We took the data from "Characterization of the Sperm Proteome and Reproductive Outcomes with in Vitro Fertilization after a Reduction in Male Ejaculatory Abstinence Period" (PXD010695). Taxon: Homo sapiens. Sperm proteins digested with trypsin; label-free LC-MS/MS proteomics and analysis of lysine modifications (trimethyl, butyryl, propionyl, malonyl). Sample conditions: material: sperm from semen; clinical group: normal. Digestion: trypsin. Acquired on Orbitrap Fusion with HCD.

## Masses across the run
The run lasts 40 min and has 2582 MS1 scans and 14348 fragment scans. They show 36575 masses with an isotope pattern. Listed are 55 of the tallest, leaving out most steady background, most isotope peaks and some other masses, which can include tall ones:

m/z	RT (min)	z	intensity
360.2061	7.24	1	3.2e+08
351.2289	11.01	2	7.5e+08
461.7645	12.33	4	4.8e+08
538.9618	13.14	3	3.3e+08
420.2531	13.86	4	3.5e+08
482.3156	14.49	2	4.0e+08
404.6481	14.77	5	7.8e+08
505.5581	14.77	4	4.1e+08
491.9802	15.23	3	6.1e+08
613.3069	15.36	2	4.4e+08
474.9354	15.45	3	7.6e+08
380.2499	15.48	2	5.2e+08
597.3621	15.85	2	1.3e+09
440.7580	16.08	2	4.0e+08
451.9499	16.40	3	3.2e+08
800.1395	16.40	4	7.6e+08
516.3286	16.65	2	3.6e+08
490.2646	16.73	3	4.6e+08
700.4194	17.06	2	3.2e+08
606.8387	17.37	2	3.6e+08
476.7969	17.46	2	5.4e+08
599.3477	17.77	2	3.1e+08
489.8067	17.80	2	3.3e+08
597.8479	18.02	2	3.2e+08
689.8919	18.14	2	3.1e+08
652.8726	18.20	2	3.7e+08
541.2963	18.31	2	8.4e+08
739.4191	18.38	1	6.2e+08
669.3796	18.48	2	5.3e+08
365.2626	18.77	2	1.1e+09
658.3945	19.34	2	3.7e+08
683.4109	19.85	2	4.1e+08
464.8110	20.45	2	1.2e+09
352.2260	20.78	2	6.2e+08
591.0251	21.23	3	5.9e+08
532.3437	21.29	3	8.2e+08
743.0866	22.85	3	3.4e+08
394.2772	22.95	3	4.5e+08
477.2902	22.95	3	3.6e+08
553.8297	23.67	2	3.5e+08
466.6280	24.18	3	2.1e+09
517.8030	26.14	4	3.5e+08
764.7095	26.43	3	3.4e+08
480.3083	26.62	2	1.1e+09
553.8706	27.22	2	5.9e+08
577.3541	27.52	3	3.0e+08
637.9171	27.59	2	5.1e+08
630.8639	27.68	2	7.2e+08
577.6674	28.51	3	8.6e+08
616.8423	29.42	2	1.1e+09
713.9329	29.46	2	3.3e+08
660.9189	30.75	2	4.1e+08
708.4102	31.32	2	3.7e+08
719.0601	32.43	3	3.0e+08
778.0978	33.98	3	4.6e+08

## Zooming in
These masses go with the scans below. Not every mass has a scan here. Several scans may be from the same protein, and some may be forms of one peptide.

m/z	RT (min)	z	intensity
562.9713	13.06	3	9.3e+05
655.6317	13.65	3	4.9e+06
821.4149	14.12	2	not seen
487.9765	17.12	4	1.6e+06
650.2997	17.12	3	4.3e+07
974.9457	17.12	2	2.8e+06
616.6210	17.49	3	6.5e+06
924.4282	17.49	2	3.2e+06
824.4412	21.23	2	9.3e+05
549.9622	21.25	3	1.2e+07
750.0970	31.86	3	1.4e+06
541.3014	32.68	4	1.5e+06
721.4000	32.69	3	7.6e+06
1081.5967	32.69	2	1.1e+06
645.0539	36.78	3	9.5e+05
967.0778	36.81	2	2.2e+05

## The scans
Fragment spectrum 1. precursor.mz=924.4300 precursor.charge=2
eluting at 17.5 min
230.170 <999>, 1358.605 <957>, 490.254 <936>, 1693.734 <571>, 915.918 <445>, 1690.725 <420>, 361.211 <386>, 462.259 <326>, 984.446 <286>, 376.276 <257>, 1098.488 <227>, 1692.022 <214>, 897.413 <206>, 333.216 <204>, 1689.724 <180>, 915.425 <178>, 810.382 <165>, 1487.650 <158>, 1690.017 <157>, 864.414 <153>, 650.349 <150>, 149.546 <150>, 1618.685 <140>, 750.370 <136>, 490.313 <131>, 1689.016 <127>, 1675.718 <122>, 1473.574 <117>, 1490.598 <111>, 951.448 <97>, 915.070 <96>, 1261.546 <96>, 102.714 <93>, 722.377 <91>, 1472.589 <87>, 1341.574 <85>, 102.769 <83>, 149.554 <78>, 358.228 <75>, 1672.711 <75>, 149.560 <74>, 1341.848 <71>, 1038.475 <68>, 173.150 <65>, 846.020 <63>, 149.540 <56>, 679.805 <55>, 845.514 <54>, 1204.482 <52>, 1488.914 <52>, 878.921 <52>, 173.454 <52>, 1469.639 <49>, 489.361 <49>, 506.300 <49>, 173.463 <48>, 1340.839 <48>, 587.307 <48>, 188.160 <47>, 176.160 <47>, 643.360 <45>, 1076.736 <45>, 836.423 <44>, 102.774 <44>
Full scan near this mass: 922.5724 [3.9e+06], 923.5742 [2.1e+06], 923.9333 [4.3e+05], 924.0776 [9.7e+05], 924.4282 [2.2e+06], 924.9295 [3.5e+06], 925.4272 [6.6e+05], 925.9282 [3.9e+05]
Putative peptide: [TMT6plex]-MEPYNSSC[Carbamidomethyl]C[Carbamidomethyl]NK[TMT6plex] (0.99)
Matched peaks: whole tag 230.170, y9 1358.605, b2 490.254, precursor-NH3++ 915.918, b1 361.211, a2 462.259, y6 984.446, y1 376.276, y7 1098.488, y5 897.413, a1 333.216, precursor-H2O++ 915.425, y4 810.382, y10 1487.650, b5 864.414, y3 650.349, b4 750.370, b6 951.448, y8 1261.546, a4 722.377, b10 1472.589, y9-NH3 1341.574, b7 1038.475, y9++ 679.805, y10-H2O 1469.639, b3 587.307, a5 836.423

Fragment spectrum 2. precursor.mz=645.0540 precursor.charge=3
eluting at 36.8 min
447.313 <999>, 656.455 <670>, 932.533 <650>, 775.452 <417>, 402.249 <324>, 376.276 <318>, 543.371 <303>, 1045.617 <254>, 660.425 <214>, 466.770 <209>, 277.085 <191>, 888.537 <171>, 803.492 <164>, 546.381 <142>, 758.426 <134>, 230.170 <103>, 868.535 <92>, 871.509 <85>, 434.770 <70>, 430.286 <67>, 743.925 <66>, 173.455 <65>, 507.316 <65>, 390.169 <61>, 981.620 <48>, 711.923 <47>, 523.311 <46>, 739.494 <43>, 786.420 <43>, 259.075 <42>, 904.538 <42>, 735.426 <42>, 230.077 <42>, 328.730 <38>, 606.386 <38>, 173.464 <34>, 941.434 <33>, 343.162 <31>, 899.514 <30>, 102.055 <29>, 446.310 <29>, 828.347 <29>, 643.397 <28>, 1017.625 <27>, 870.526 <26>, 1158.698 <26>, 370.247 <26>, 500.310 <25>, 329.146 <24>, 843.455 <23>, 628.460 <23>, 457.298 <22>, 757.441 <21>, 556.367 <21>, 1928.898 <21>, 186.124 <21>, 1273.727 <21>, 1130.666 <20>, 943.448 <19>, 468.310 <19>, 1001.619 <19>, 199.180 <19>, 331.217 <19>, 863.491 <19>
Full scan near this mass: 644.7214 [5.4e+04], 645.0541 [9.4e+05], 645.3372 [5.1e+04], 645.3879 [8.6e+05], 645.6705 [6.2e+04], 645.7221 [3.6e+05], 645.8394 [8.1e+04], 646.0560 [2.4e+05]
Putative peptide: [TMT6plex]-TVLIM[Oxidation]ELIN[Deamidated]NVAK[TMT6plex] (0.99)
Matched peaks: y2 447.313, b4 656.455, b6 932.533, y5 775.452, y1 376.276, b3 543.371, b7 1045.617, y4 660.425, int M[Oxidation]E 277.085, y6 888.537, b5 803.492, y3 546.381, y5-NH3 758.426, whole tag 230.170, b6-CH4SO 868.535, y6-NH3 871.509, b2 430.286, y11-NH3++ 743.925, int IM[Oxidation]E 390.169, b7-CH4SO 981.620, b5-CH4SO 739.494, int M[Oxidation]E-H2O 259.075, a6 904.538, int N[Deamidated]N 230.077, int IN[Deamidated]N 343.162, imm. E 102.055, y4-NH3 643.397, a7 1017.625, b8 1158.698, int N[Deamidated]NV 329.146, a4 628.460, b9 1273.727, y8 1130.666, y7 1001.619, b1 331.217

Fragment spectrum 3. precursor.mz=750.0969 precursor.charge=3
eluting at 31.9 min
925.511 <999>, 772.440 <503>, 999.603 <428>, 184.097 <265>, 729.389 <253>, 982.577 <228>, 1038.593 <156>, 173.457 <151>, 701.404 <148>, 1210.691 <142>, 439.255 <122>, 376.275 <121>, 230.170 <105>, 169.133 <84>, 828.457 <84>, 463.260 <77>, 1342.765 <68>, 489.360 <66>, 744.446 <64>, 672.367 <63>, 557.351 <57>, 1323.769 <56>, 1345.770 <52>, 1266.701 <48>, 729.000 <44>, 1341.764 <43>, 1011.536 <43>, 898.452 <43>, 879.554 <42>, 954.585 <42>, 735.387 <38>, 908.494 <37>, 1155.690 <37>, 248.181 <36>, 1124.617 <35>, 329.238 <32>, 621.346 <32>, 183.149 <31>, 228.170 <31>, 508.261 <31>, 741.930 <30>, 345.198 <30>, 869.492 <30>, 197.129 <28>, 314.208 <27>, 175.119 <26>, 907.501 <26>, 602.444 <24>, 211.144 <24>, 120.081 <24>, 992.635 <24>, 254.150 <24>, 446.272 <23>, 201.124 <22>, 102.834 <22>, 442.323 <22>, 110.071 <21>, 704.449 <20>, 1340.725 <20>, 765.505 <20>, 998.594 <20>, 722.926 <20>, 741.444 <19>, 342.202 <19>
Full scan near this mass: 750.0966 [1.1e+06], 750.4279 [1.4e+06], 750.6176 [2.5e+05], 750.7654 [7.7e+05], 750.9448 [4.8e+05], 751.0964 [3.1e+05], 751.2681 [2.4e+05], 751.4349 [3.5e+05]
Putative peptide: [TMT6plex]-VLDSGAPIK[Succinyl]IPVGPETLGR (0.90)
Matched peaks: y9 925.511, b6 772.440, y7 729.389, b8 982.577, y10 1038.593, b5 701.404, b9 1210.691, int PIK[Succinyl] 439.255, whole tag 230.170, int PV-CO 169.133, y8 828.457, y9++ 463.260, a6 744.446, y6 672.367, b3 557.351, b10 1323.769, y11 1266.701, a8 954.585, b1 329.238, int PI-CO 183.149, b7 869.492, int PV 197.129, int IK[Succinyl]-CO 314.208, y1 175.119, y9-H2O 907.501, int PI 211.144, int PVG 254.150, y4 446.272, b2 442.323, int IK[Succinyl] 342.202

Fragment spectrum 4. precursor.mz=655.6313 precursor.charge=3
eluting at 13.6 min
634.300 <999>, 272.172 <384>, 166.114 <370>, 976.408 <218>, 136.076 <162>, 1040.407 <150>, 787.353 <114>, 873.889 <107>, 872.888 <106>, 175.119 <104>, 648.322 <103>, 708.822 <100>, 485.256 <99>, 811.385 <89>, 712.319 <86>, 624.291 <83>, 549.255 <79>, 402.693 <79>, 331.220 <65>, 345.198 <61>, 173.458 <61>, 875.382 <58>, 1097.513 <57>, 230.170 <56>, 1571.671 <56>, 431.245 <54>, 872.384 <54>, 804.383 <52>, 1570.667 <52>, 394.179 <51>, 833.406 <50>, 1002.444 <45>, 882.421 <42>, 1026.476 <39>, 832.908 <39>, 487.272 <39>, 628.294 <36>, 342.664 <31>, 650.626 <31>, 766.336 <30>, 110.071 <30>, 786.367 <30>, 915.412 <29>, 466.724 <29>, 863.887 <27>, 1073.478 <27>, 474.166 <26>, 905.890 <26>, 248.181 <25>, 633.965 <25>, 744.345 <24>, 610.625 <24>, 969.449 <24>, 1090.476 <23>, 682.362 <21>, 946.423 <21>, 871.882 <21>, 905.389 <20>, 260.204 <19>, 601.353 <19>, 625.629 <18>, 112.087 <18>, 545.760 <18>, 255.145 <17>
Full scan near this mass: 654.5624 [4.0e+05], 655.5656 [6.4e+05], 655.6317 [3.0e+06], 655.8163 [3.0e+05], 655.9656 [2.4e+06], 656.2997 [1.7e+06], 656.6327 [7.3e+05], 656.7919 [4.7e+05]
Putative peptide: [TMT6plex]-GM[Oxidation]DYYASGAPC[Carbamidomethyl]TDRR (0.99)
Matched peaks: precursor-CH4SO+++ 634.300, y2++ 166.114, imm. Y 136.076, y6-NH3 787.353, y1 175.119, b4-CH4SO 648.322, y12++ 708.822, b3-CH4SO 485.256, b5-CH4SO 811.385, b4 712.319, b3 549.255, y6++ 402.693, y2 331.220, b5 875.382, b9-CH4SO 1097.513, whole tag 230.170, b13-CH4SO isotope 1571.671, y6 804.383, b13-CH4SO 1570.667, y6-NH3++ 394.179, y9-NH3 1002.444, b6-CH4SO 882.421, b8-CH4SO 1026.476, y13++ 766.336, y6-H2O 786.367, y8-NH3 915.412, y8++ 466.724, y10-NH3 1073.478, int PC[Carbamidomethyl]TD 474.166, b7-CH4SO 969.449, b8 1090.476, b6 946.423, imm. R-NH3 112.087, y10++ 545.760

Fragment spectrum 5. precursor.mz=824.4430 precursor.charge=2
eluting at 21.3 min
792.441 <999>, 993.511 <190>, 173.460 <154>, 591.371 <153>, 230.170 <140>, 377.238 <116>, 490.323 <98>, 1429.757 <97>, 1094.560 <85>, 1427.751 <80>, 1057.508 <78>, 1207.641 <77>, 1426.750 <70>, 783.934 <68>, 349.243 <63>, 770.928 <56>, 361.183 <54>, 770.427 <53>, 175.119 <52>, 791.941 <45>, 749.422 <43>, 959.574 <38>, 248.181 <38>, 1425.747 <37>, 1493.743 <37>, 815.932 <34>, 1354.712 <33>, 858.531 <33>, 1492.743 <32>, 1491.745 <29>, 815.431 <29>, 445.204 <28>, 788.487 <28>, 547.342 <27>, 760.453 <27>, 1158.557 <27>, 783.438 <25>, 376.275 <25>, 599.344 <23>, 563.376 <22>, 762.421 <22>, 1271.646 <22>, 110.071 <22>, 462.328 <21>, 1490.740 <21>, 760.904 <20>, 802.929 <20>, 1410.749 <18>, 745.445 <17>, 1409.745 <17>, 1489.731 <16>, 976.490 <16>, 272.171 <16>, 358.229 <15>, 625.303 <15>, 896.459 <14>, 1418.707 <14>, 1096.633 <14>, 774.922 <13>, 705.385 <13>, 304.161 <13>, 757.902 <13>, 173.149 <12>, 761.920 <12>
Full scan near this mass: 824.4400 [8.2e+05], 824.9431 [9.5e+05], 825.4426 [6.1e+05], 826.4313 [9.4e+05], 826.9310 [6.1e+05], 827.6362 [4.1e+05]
Putative peptide: [TMT6plex]-FLTPGLTHTM[Oxidation]ER (0.99)
Matched peaks: precursor-CH4SO++ 792.441, y9-CH4SO 993.511, b3 591.371, whole tag 230.170, b1 377.238, b2 490.323, y10-CH4SO 1094.560, y9 1057.508, y11-CH4SO 1207.641, a1 349.243, y1 175.119, b7 959.574, precursor-NH3++ 815.932, b6 858.531, precursor-H2O++ 815.431, y10 1158.557, b9++ 599.344, a3 563.376, y11 1271.646, imm. H 110.071, a2 462.328, b5 745.445, y5-CH4SO 625.303, y8-CH4SO 896.459, b8 1096.633, y2 304.161

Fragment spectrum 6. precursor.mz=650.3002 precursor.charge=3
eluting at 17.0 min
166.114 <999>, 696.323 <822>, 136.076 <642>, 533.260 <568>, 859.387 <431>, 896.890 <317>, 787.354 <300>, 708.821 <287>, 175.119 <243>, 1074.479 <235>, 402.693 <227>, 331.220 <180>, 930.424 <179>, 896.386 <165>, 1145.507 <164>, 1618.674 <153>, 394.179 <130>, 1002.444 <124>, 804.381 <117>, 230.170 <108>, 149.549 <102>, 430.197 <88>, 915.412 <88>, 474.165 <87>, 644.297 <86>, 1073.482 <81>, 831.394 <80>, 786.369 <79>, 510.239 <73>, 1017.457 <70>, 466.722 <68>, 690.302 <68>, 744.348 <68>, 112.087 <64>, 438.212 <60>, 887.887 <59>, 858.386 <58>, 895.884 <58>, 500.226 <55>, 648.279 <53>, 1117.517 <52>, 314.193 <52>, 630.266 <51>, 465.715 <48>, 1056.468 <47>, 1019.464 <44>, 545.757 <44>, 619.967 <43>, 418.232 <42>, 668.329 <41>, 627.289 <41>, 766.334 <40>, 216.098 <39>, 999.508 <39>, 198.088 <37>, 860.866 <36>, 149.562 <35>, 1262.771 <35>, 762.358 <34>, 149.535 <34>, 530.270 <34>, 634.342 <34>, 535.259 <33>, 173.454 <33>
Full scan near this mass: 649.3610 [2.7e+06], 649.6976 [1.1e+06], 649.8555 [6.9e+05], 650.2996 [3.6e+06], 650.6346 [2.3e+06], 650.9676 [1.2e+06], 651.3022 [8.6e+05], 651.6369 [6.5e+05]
Relative to scan 4, this peptide measures about 15.99 Da lighter. Shared peaks include that scan's y2, y2++, y6, y6++, y8++, y10++, y12++ and y13++. Moved by the same mass: scan 4's b3 to 533.260, b4 to 696.323, b5 to 859.387, b6 to 930.424, b8 to 1074.479.
Putative peptide: [TMT6plex]-GMDYYASGAPC[Carbamidomethyl]TDRR (0.99)
Matched peaks: y2++ 166.114, b4 696.323, imm. Y 136.076, b3 533.260, b5 859.387, y6-NH3 787.354, y12++ 708.821, y1 175.119, b8 1074.479, y6++ 402.693, y2 331.220, b6 930.424, b9 1145.507, b13 1618.674, y6-NH3++ 394.179, y9-NH3 1002.444, y6 804.381, whole tag 230.170, y8-NH3 915.412, int PC[Carbamidomethyl]TD 474.165, precursor-H2O+++ 644.297, y10-NH3 1073.482, a5 831.394, y6-H2O 786.369, y9++ 510.239, b7 1017.457, y8++ 466.722, y5-NH3 690.302, imm. R-NH3 112.087, y7++ 438.212, b14++ 887.887, y7-NH3 858.386, a9 1117.517, y2-NH3 314.193, int PC[Carbamidomethyl]TDR 630.266, b8-H2O 1056.468, y9 1019.464, y10++ 545.757, b2 418.232, a4 668.329, y11++ 627.289, y13++ 766.334, int ASG 216.098, int ASG-H2O 198.088, y4-NH3 530.270

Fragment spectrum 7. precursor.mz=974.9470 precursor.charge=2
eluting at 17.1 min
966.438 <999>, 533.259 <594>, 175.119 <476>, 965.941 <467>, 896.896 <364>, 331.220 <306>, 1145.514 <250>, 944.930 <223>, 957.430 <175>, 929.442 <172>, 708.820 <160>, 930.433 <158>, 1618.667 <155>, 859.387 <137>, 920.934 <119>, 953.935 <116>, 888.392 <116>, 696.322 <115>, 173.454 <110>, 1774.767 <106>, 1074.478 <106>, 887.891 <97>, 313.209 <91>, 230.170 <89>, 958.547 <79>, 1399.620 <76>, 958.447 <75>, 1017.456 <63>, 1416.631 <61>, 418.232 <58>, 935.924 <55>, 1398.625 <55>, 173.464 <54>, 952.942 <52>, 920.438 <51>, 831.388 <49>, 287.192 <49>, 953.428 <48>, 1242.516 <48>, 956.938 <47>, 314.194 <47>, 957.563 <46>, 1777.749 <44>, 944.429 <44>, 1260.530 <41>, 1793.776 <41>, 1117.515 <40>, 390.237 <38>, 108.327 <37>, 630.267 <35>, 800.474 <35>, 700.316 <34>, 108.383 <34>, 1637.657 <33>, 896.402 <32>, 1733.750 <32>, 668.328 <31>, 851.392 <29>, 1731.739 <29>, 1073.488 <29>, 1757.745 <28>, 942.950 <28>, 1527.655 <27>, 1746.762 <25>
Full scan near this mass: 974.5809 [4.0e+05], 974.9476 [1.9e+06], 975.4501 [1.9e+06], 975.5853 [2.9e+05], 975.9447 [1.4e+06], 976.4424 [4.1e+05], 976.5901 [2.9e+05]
The same neutral mass as scan 6, at another charge and at about the same time. Shared peaks include scan 6's b7, b8, b9, b13, b14++, y1, y2 and y12++.
Putative peptide: [TMT6plex]-GMDYYASGAPC[Carbamidomethyl]TDRR (0.99)
Matched peaks: precursor-NH3++ 966.438, b3 533.259, y1 175.119, precursor-H2O++ 965.941, y2 331.220, b9 1145.514, y12++ 708.820, b13 1618.667, b5 859.387, b14++ isotope 888.392, b4 696.322, b14 1774.767, b8 1074.478, b14++ 887.891, y2-H2O 313.209, whole tag 230.170, y12-H2O isotope 1399.620, b7 1017.456, y12 1416.631, b2 418.232, y12-H2O 1398.625, a5 831.388, b1 287.192, y2-NH3 314.194, a9 1117.515, a2 390.237, int PC[Carbamidomethyl]TDR 630.267, a4 668.328, y10-NH3 1073.488, b14-NH3 1757.745

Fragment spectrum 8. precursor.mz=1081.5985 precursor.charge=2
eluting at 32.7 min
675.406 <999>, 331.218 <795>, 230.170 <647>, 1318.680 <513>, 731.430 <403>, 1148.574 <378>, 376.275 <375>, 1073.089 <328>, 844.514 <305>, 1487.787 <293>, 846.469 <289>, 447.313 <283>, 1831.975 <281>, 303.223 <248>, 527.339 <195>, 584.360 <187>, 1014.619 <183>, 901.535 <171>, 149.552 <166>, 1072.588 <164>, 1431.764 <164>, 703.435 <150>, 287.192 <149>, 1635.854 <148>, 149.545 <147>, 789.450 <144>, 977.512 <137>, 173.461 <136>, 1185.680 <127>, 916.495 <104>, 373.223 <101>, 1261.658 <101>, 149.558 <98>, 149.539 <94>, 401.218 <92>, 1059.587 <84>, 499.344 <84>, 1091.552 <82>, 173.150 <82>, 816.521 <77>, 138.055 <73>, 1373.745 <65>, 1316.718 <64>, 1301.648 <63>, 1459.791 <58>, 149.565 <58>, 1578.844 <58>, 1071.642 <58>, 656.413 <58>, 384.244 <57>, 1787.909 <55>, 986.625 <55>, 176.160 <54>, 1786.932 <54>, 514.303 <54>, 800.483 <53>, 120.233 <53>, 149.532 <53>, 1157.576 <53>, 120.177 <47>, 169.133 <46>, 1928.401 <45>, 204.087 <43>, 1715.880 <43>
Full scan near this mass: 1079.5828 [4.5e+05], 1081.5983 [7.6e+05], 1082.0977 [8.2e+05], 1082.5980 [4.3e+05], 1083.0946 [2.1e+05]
Putative peptide: [TMT6plex]-TPVGFIGLGNMGNPMAK[TMT6plex] (0.99)
Matched peaks: y4 675.406, b1 331.218, whole tag 230.170, y11 1318.680, b5 731.430, y9 1148.574, y1 376.275, precursor-NH3++ 1073.089, b6 844.514, b13 1487.787, y6 846.469, y2 447.313, y16 1831.975, a1 303.223, b3 527.339, b4 584.360, b8 1014.619, b7 901.535, precursor-H2O++ 1072.588, y12 1431.764, a5 703.435, y14 1635.854, y5 789.450, y7 977.512, b10 1185.680, y16++ 916.495, y10 1261.658, int PVGF 401.218, a3 499.344, y8 1091.552, a6 816.521, b12 1373.745, b11 1316.718, y11-NH3 1301.648, a13 1459.791, y13 1578.844, b9 1071.642, a8 986.625, b16 1786.932, int PVGFI 514.303, b15 1715.880

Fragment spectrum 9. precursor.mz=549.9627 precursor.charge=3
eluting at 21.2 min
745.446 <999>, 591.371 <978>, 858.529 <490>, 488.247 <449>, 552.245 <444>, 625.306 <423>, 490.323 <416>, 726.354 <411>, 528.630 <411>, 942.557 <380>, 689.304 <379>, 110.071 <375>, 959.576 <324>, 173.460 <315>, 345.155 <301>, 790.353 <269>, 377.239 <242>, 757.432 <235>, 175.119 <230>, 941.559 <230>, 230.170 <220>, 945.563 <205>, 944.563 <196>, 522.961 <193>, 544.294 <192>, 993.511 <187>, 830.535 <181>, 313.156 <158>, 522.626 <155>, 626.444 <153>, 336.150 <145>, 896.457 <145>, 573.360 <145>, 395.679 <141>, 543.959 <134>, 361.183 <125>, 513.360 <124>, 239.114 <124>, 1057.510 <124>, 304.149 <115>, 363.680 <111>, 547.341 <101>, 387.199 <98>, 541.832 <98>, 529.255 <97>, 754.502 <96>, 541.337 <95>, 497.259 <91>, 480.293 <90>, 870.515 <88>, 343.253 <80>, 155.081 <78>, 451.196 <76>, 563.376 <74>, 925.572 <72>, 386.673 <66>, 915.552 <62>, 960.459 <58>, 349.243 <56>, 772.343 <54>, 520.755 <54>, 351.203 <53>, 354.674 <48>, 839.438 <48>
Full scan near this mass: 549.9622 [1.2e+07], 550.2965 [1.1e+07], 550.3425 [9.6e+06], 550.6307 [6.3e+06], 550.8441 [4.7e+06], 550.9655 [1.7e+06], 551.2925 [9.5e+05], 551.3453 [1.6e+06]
Same neutral mass as scan 5, in a different charge state and at about the same time. Shared peaks include scan 5's b1, b2, b3, b5, b6, b7, y1 and y9.
Putative peptide: [TMT6plex]-FLTPGLTHTM[Oxidation]ER (0.99)
Matched peaks: b5 745.446, b3 591.371, b6 858.529, y4-CH4SO 488.247, y4 552.245, y5-CH4SO 625.306, b2 490.323, y6-CH4SO 726.354, precursor-CH4SO+++ 528.630, y5 689.304, imm. H 110.071, b7 959.576, y5++ 345.155, y6 790.353, b1 377.239, y1 175.119, b7-H2O 941.559, whole tag 230.170, precursor-H2O+++ isotope 544.294, y9-CH4SO 993.511, a6 830.535, y5-CH4SO++ 313.156, y5-H2O++ 336.150, y8-CH4SO 896.457, b3-H2O 573.360, y6++ 395.679, precursor-H2O+++ 543.959, int TH 239.114, y9 1057.510, y6-CH4SO++ 363.680, y3-CH4SO 387.199, y9++ 529.255, y9-CH4SO++ 497.259, int PG 155.081, y3 451.196, a3 563.376, y6-H2O++ 386.673, y8 960.459, a1 349.243, y6-H2O 772.343, y7-CH4SO 839.438
Further peaks fit a co-eluting peptide: [TMT6plex]-IGLIQGNR [z=2] - b3 513.360, b4 626.444, b5 754.502, y7 757.432, b7 925.572

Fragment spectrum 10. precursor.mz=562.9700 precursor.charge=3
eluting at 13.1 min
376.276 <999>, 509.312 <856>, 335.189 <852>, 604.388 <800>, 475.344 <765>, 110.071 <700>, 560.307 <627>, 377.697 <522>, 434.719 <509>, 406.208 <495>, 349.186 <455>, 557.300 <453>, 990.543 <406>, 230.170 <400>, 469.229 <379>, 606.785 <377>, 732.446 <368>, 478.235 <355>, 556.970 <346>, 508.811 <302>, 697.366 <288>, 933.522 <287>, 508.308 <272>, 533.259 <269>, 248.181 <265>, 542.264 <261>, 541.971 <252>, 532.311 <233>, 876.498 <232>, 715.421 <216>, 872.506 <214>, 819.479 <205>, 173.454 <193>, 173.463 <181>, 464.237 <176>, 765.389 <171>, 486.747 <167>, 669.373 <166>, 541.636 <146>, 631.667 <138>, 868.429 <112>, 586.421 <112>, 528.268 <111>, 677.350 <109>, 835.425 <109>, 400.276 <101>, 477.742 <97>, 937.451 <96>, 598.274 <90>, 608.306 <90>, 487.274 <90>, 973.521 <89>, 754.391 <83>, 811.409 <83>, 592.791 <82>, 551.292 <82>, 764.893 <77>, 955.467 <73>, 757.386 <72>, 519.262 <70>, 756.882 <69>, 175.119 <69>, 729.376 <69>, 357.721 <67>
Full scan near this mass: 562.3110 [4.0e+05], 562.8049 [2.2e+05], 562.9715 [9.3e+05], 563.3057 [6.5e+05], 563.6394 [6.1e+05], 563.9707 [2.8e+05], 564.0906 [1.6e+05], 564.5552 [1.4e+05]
Putative peptide: [TMT6plex]-LGC[Carbamidomethyl]HGGGSQEVK[TMT6plex] (0.99)
Matched peaks: y1 376.276, y3 604.388, y2 475.344, imm. H 110.071, b3 560.307, b5++ 377.697, b7++ 434.719, b6++ 406.208, b4++ 349.186, precursor-NH3+++ 557.300, y8 990.543, whole tag 230.170, b8-H2O++ 469.229, b10++ 606.785, y4 732.446, b8++ 478.235, precursor-H2O+++ 556.970, b4 697.366, y7 933.522, b9-H2O++ 533.259, b9++ 542.264, a3 532.311, y6 876.498, y4-NH3 715.421, y5 819.479, a4 669.373, b7 868.429, b2 400.276, b8-H2O 937.451, b10-NH3++ 598.274, y8-NH3 973.521, b5 754.391, b6 811.409, b8 955.467, y4-H2O++ 357.721

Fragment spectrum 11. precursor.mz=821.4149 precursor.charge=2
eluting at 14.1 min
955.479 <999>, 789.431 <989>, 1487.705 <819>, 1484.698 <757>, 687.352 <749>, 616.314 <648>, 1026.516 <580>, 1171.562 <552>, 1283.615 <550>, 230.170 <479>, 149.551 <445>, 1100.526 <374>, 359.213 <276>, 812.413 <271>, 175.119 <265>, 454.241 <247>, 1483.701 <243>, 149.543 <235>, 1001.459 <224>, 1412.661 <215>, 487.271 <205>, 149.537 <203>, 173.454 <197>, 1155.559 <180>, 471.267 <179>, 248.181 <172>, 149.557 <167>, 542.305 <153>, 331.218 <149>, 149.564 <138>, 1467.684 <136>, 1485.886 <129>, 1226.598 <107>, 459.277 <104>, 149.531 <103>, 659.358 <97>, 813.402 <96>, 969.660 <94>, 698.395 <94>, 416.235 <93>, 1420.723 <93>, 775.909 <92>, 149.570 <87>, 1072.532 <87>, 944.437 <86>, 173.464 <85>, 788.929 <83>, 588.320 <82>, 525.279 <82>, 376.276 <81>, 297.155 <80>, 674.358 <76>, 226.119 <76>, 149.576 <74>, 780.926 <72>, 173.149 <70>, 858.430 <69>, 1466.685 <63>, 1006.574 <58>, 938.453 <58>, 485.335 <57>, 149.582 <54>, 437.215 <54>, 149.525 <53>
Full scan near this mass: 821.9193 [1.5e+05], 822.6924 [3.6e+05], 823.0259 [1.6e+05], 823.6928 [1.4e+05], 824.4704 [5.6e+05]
Putative peptide: [TMT6plex]-EGAEAPC[Carbamidomethyl]GVAPQAR (0.99)
Matched peaks: y9 955.479, b5 687.352, b4 616.314, y10 1026.516, b10 1171.562, y13 1283.615, whole tag 230.170, b9 1100.526, b1 359.213, precursor-H2O++ 812.413, y1 175.119, y4-NH3 454.241, b8 1001.459, b3 487.271, y11 1155.559, y4 471.267, y5 542.305, a1 331.218, y12 1226.598, a3 459.277, a5 659.358, y7 698.395, b2 416.235, a9 1072.532, b7 944.437, a4 588.320, y5-NH3 525.279, int APQ 297.155, int PQ 226.119, y8 858.430, y9-NH3 938.453

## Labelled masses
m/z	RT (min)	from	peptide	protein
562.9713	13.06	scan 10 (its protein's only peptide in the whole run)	[TMT6plex]-LGC[Carbamidomethyl]HGGGSQEVK[TMT6plex]	GRK3 (rests on one peptide)
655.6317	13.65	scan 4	[TMT6plex]-GM[Oxidation]DYYASGAPC[Carbamidomethyl]TDRR	SPMIP6
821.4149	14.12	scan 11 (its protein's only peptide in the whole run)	[TMT6plex]-EGAEAPC[Carbamidomethyl]GVAPQAR	PRSS8 (rests on one peptide)
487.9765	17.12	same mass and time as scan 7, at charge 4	[TMT6plex]-GMDYYASGAPC[Carbamidomethyl]TDRR	SPMIP6
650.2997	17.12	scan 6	[TMT6plex]-GMDYYASGAPC[Carbamidomethyl]TDRR	SPMIP6
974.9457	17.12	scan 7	[TMT6plex]-GMDYYASGAPC[Carbamidomethyl]TDRR	SPMIP6
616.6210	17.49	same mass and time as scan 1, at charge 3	[TMT6plex]-MEPYNSSC[Carbamidomethyl]C[Carbamidomethyl]NK[TMT6plex]	SPMIP6
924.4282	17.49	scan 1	[TMT6plex]-MEPYNSSC[Carbamidomethyl]C[Carbamidomethyl]NK[TMT6plex]	SPMIP6
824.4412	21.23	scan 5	[TMT6plex]-FLTPGLTHTM[Oxidation]ER	SPMIP6
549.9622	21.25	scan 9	[TMT6plex]-FLTPGLTHTM[Oxidation]ER	SPMIP6
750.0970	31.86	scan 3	[TMT6plex]-VLDSGAPIK[Succinyl]IPVGPETLGR	ATP5F1B
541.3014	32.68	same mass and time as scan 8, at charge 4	[TMT6plex]-TPVGFIGLGNMGNPMAK[TMT6plex]	HIBADH
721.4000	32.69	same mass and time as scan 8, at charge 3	[TMT6plex]-TPVGFIGLGNMGNPMAK[TMT6plex]	HIBADH
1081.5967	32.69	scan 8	[TMT6plex]-TPVGFIGLGNMGNPMAK[TMT6plex]	HIBADH
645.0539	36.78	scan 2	[TMT6plex]-TVLIM[Oxidation]ELIN[Deamidated]NVAK[TMT6plex]	ATP5F1B
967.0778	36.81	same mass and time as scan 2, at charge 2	[TMT6plex]-TVLIM[Oxidation]ELIN[Deamidated]NVAK[TMT6plex]	ATP5F1B

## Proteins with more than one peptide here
- Scans 1, 4, 5, 6, 7 and 9: 3 peptides of Sperm microtubule inner protein 6 (SPMIP6, Q8NCR6). These scans cover residues 42-53, 112-122 and 210-224 of its 262 residues.
- Scans 2 and 3: 2 peptides of ATP synthase F(1) complex subunit beta, mitochondrial (ATP5F1B, P06576). These scans cover residues 125-143 and 213-225 of its 529 residues.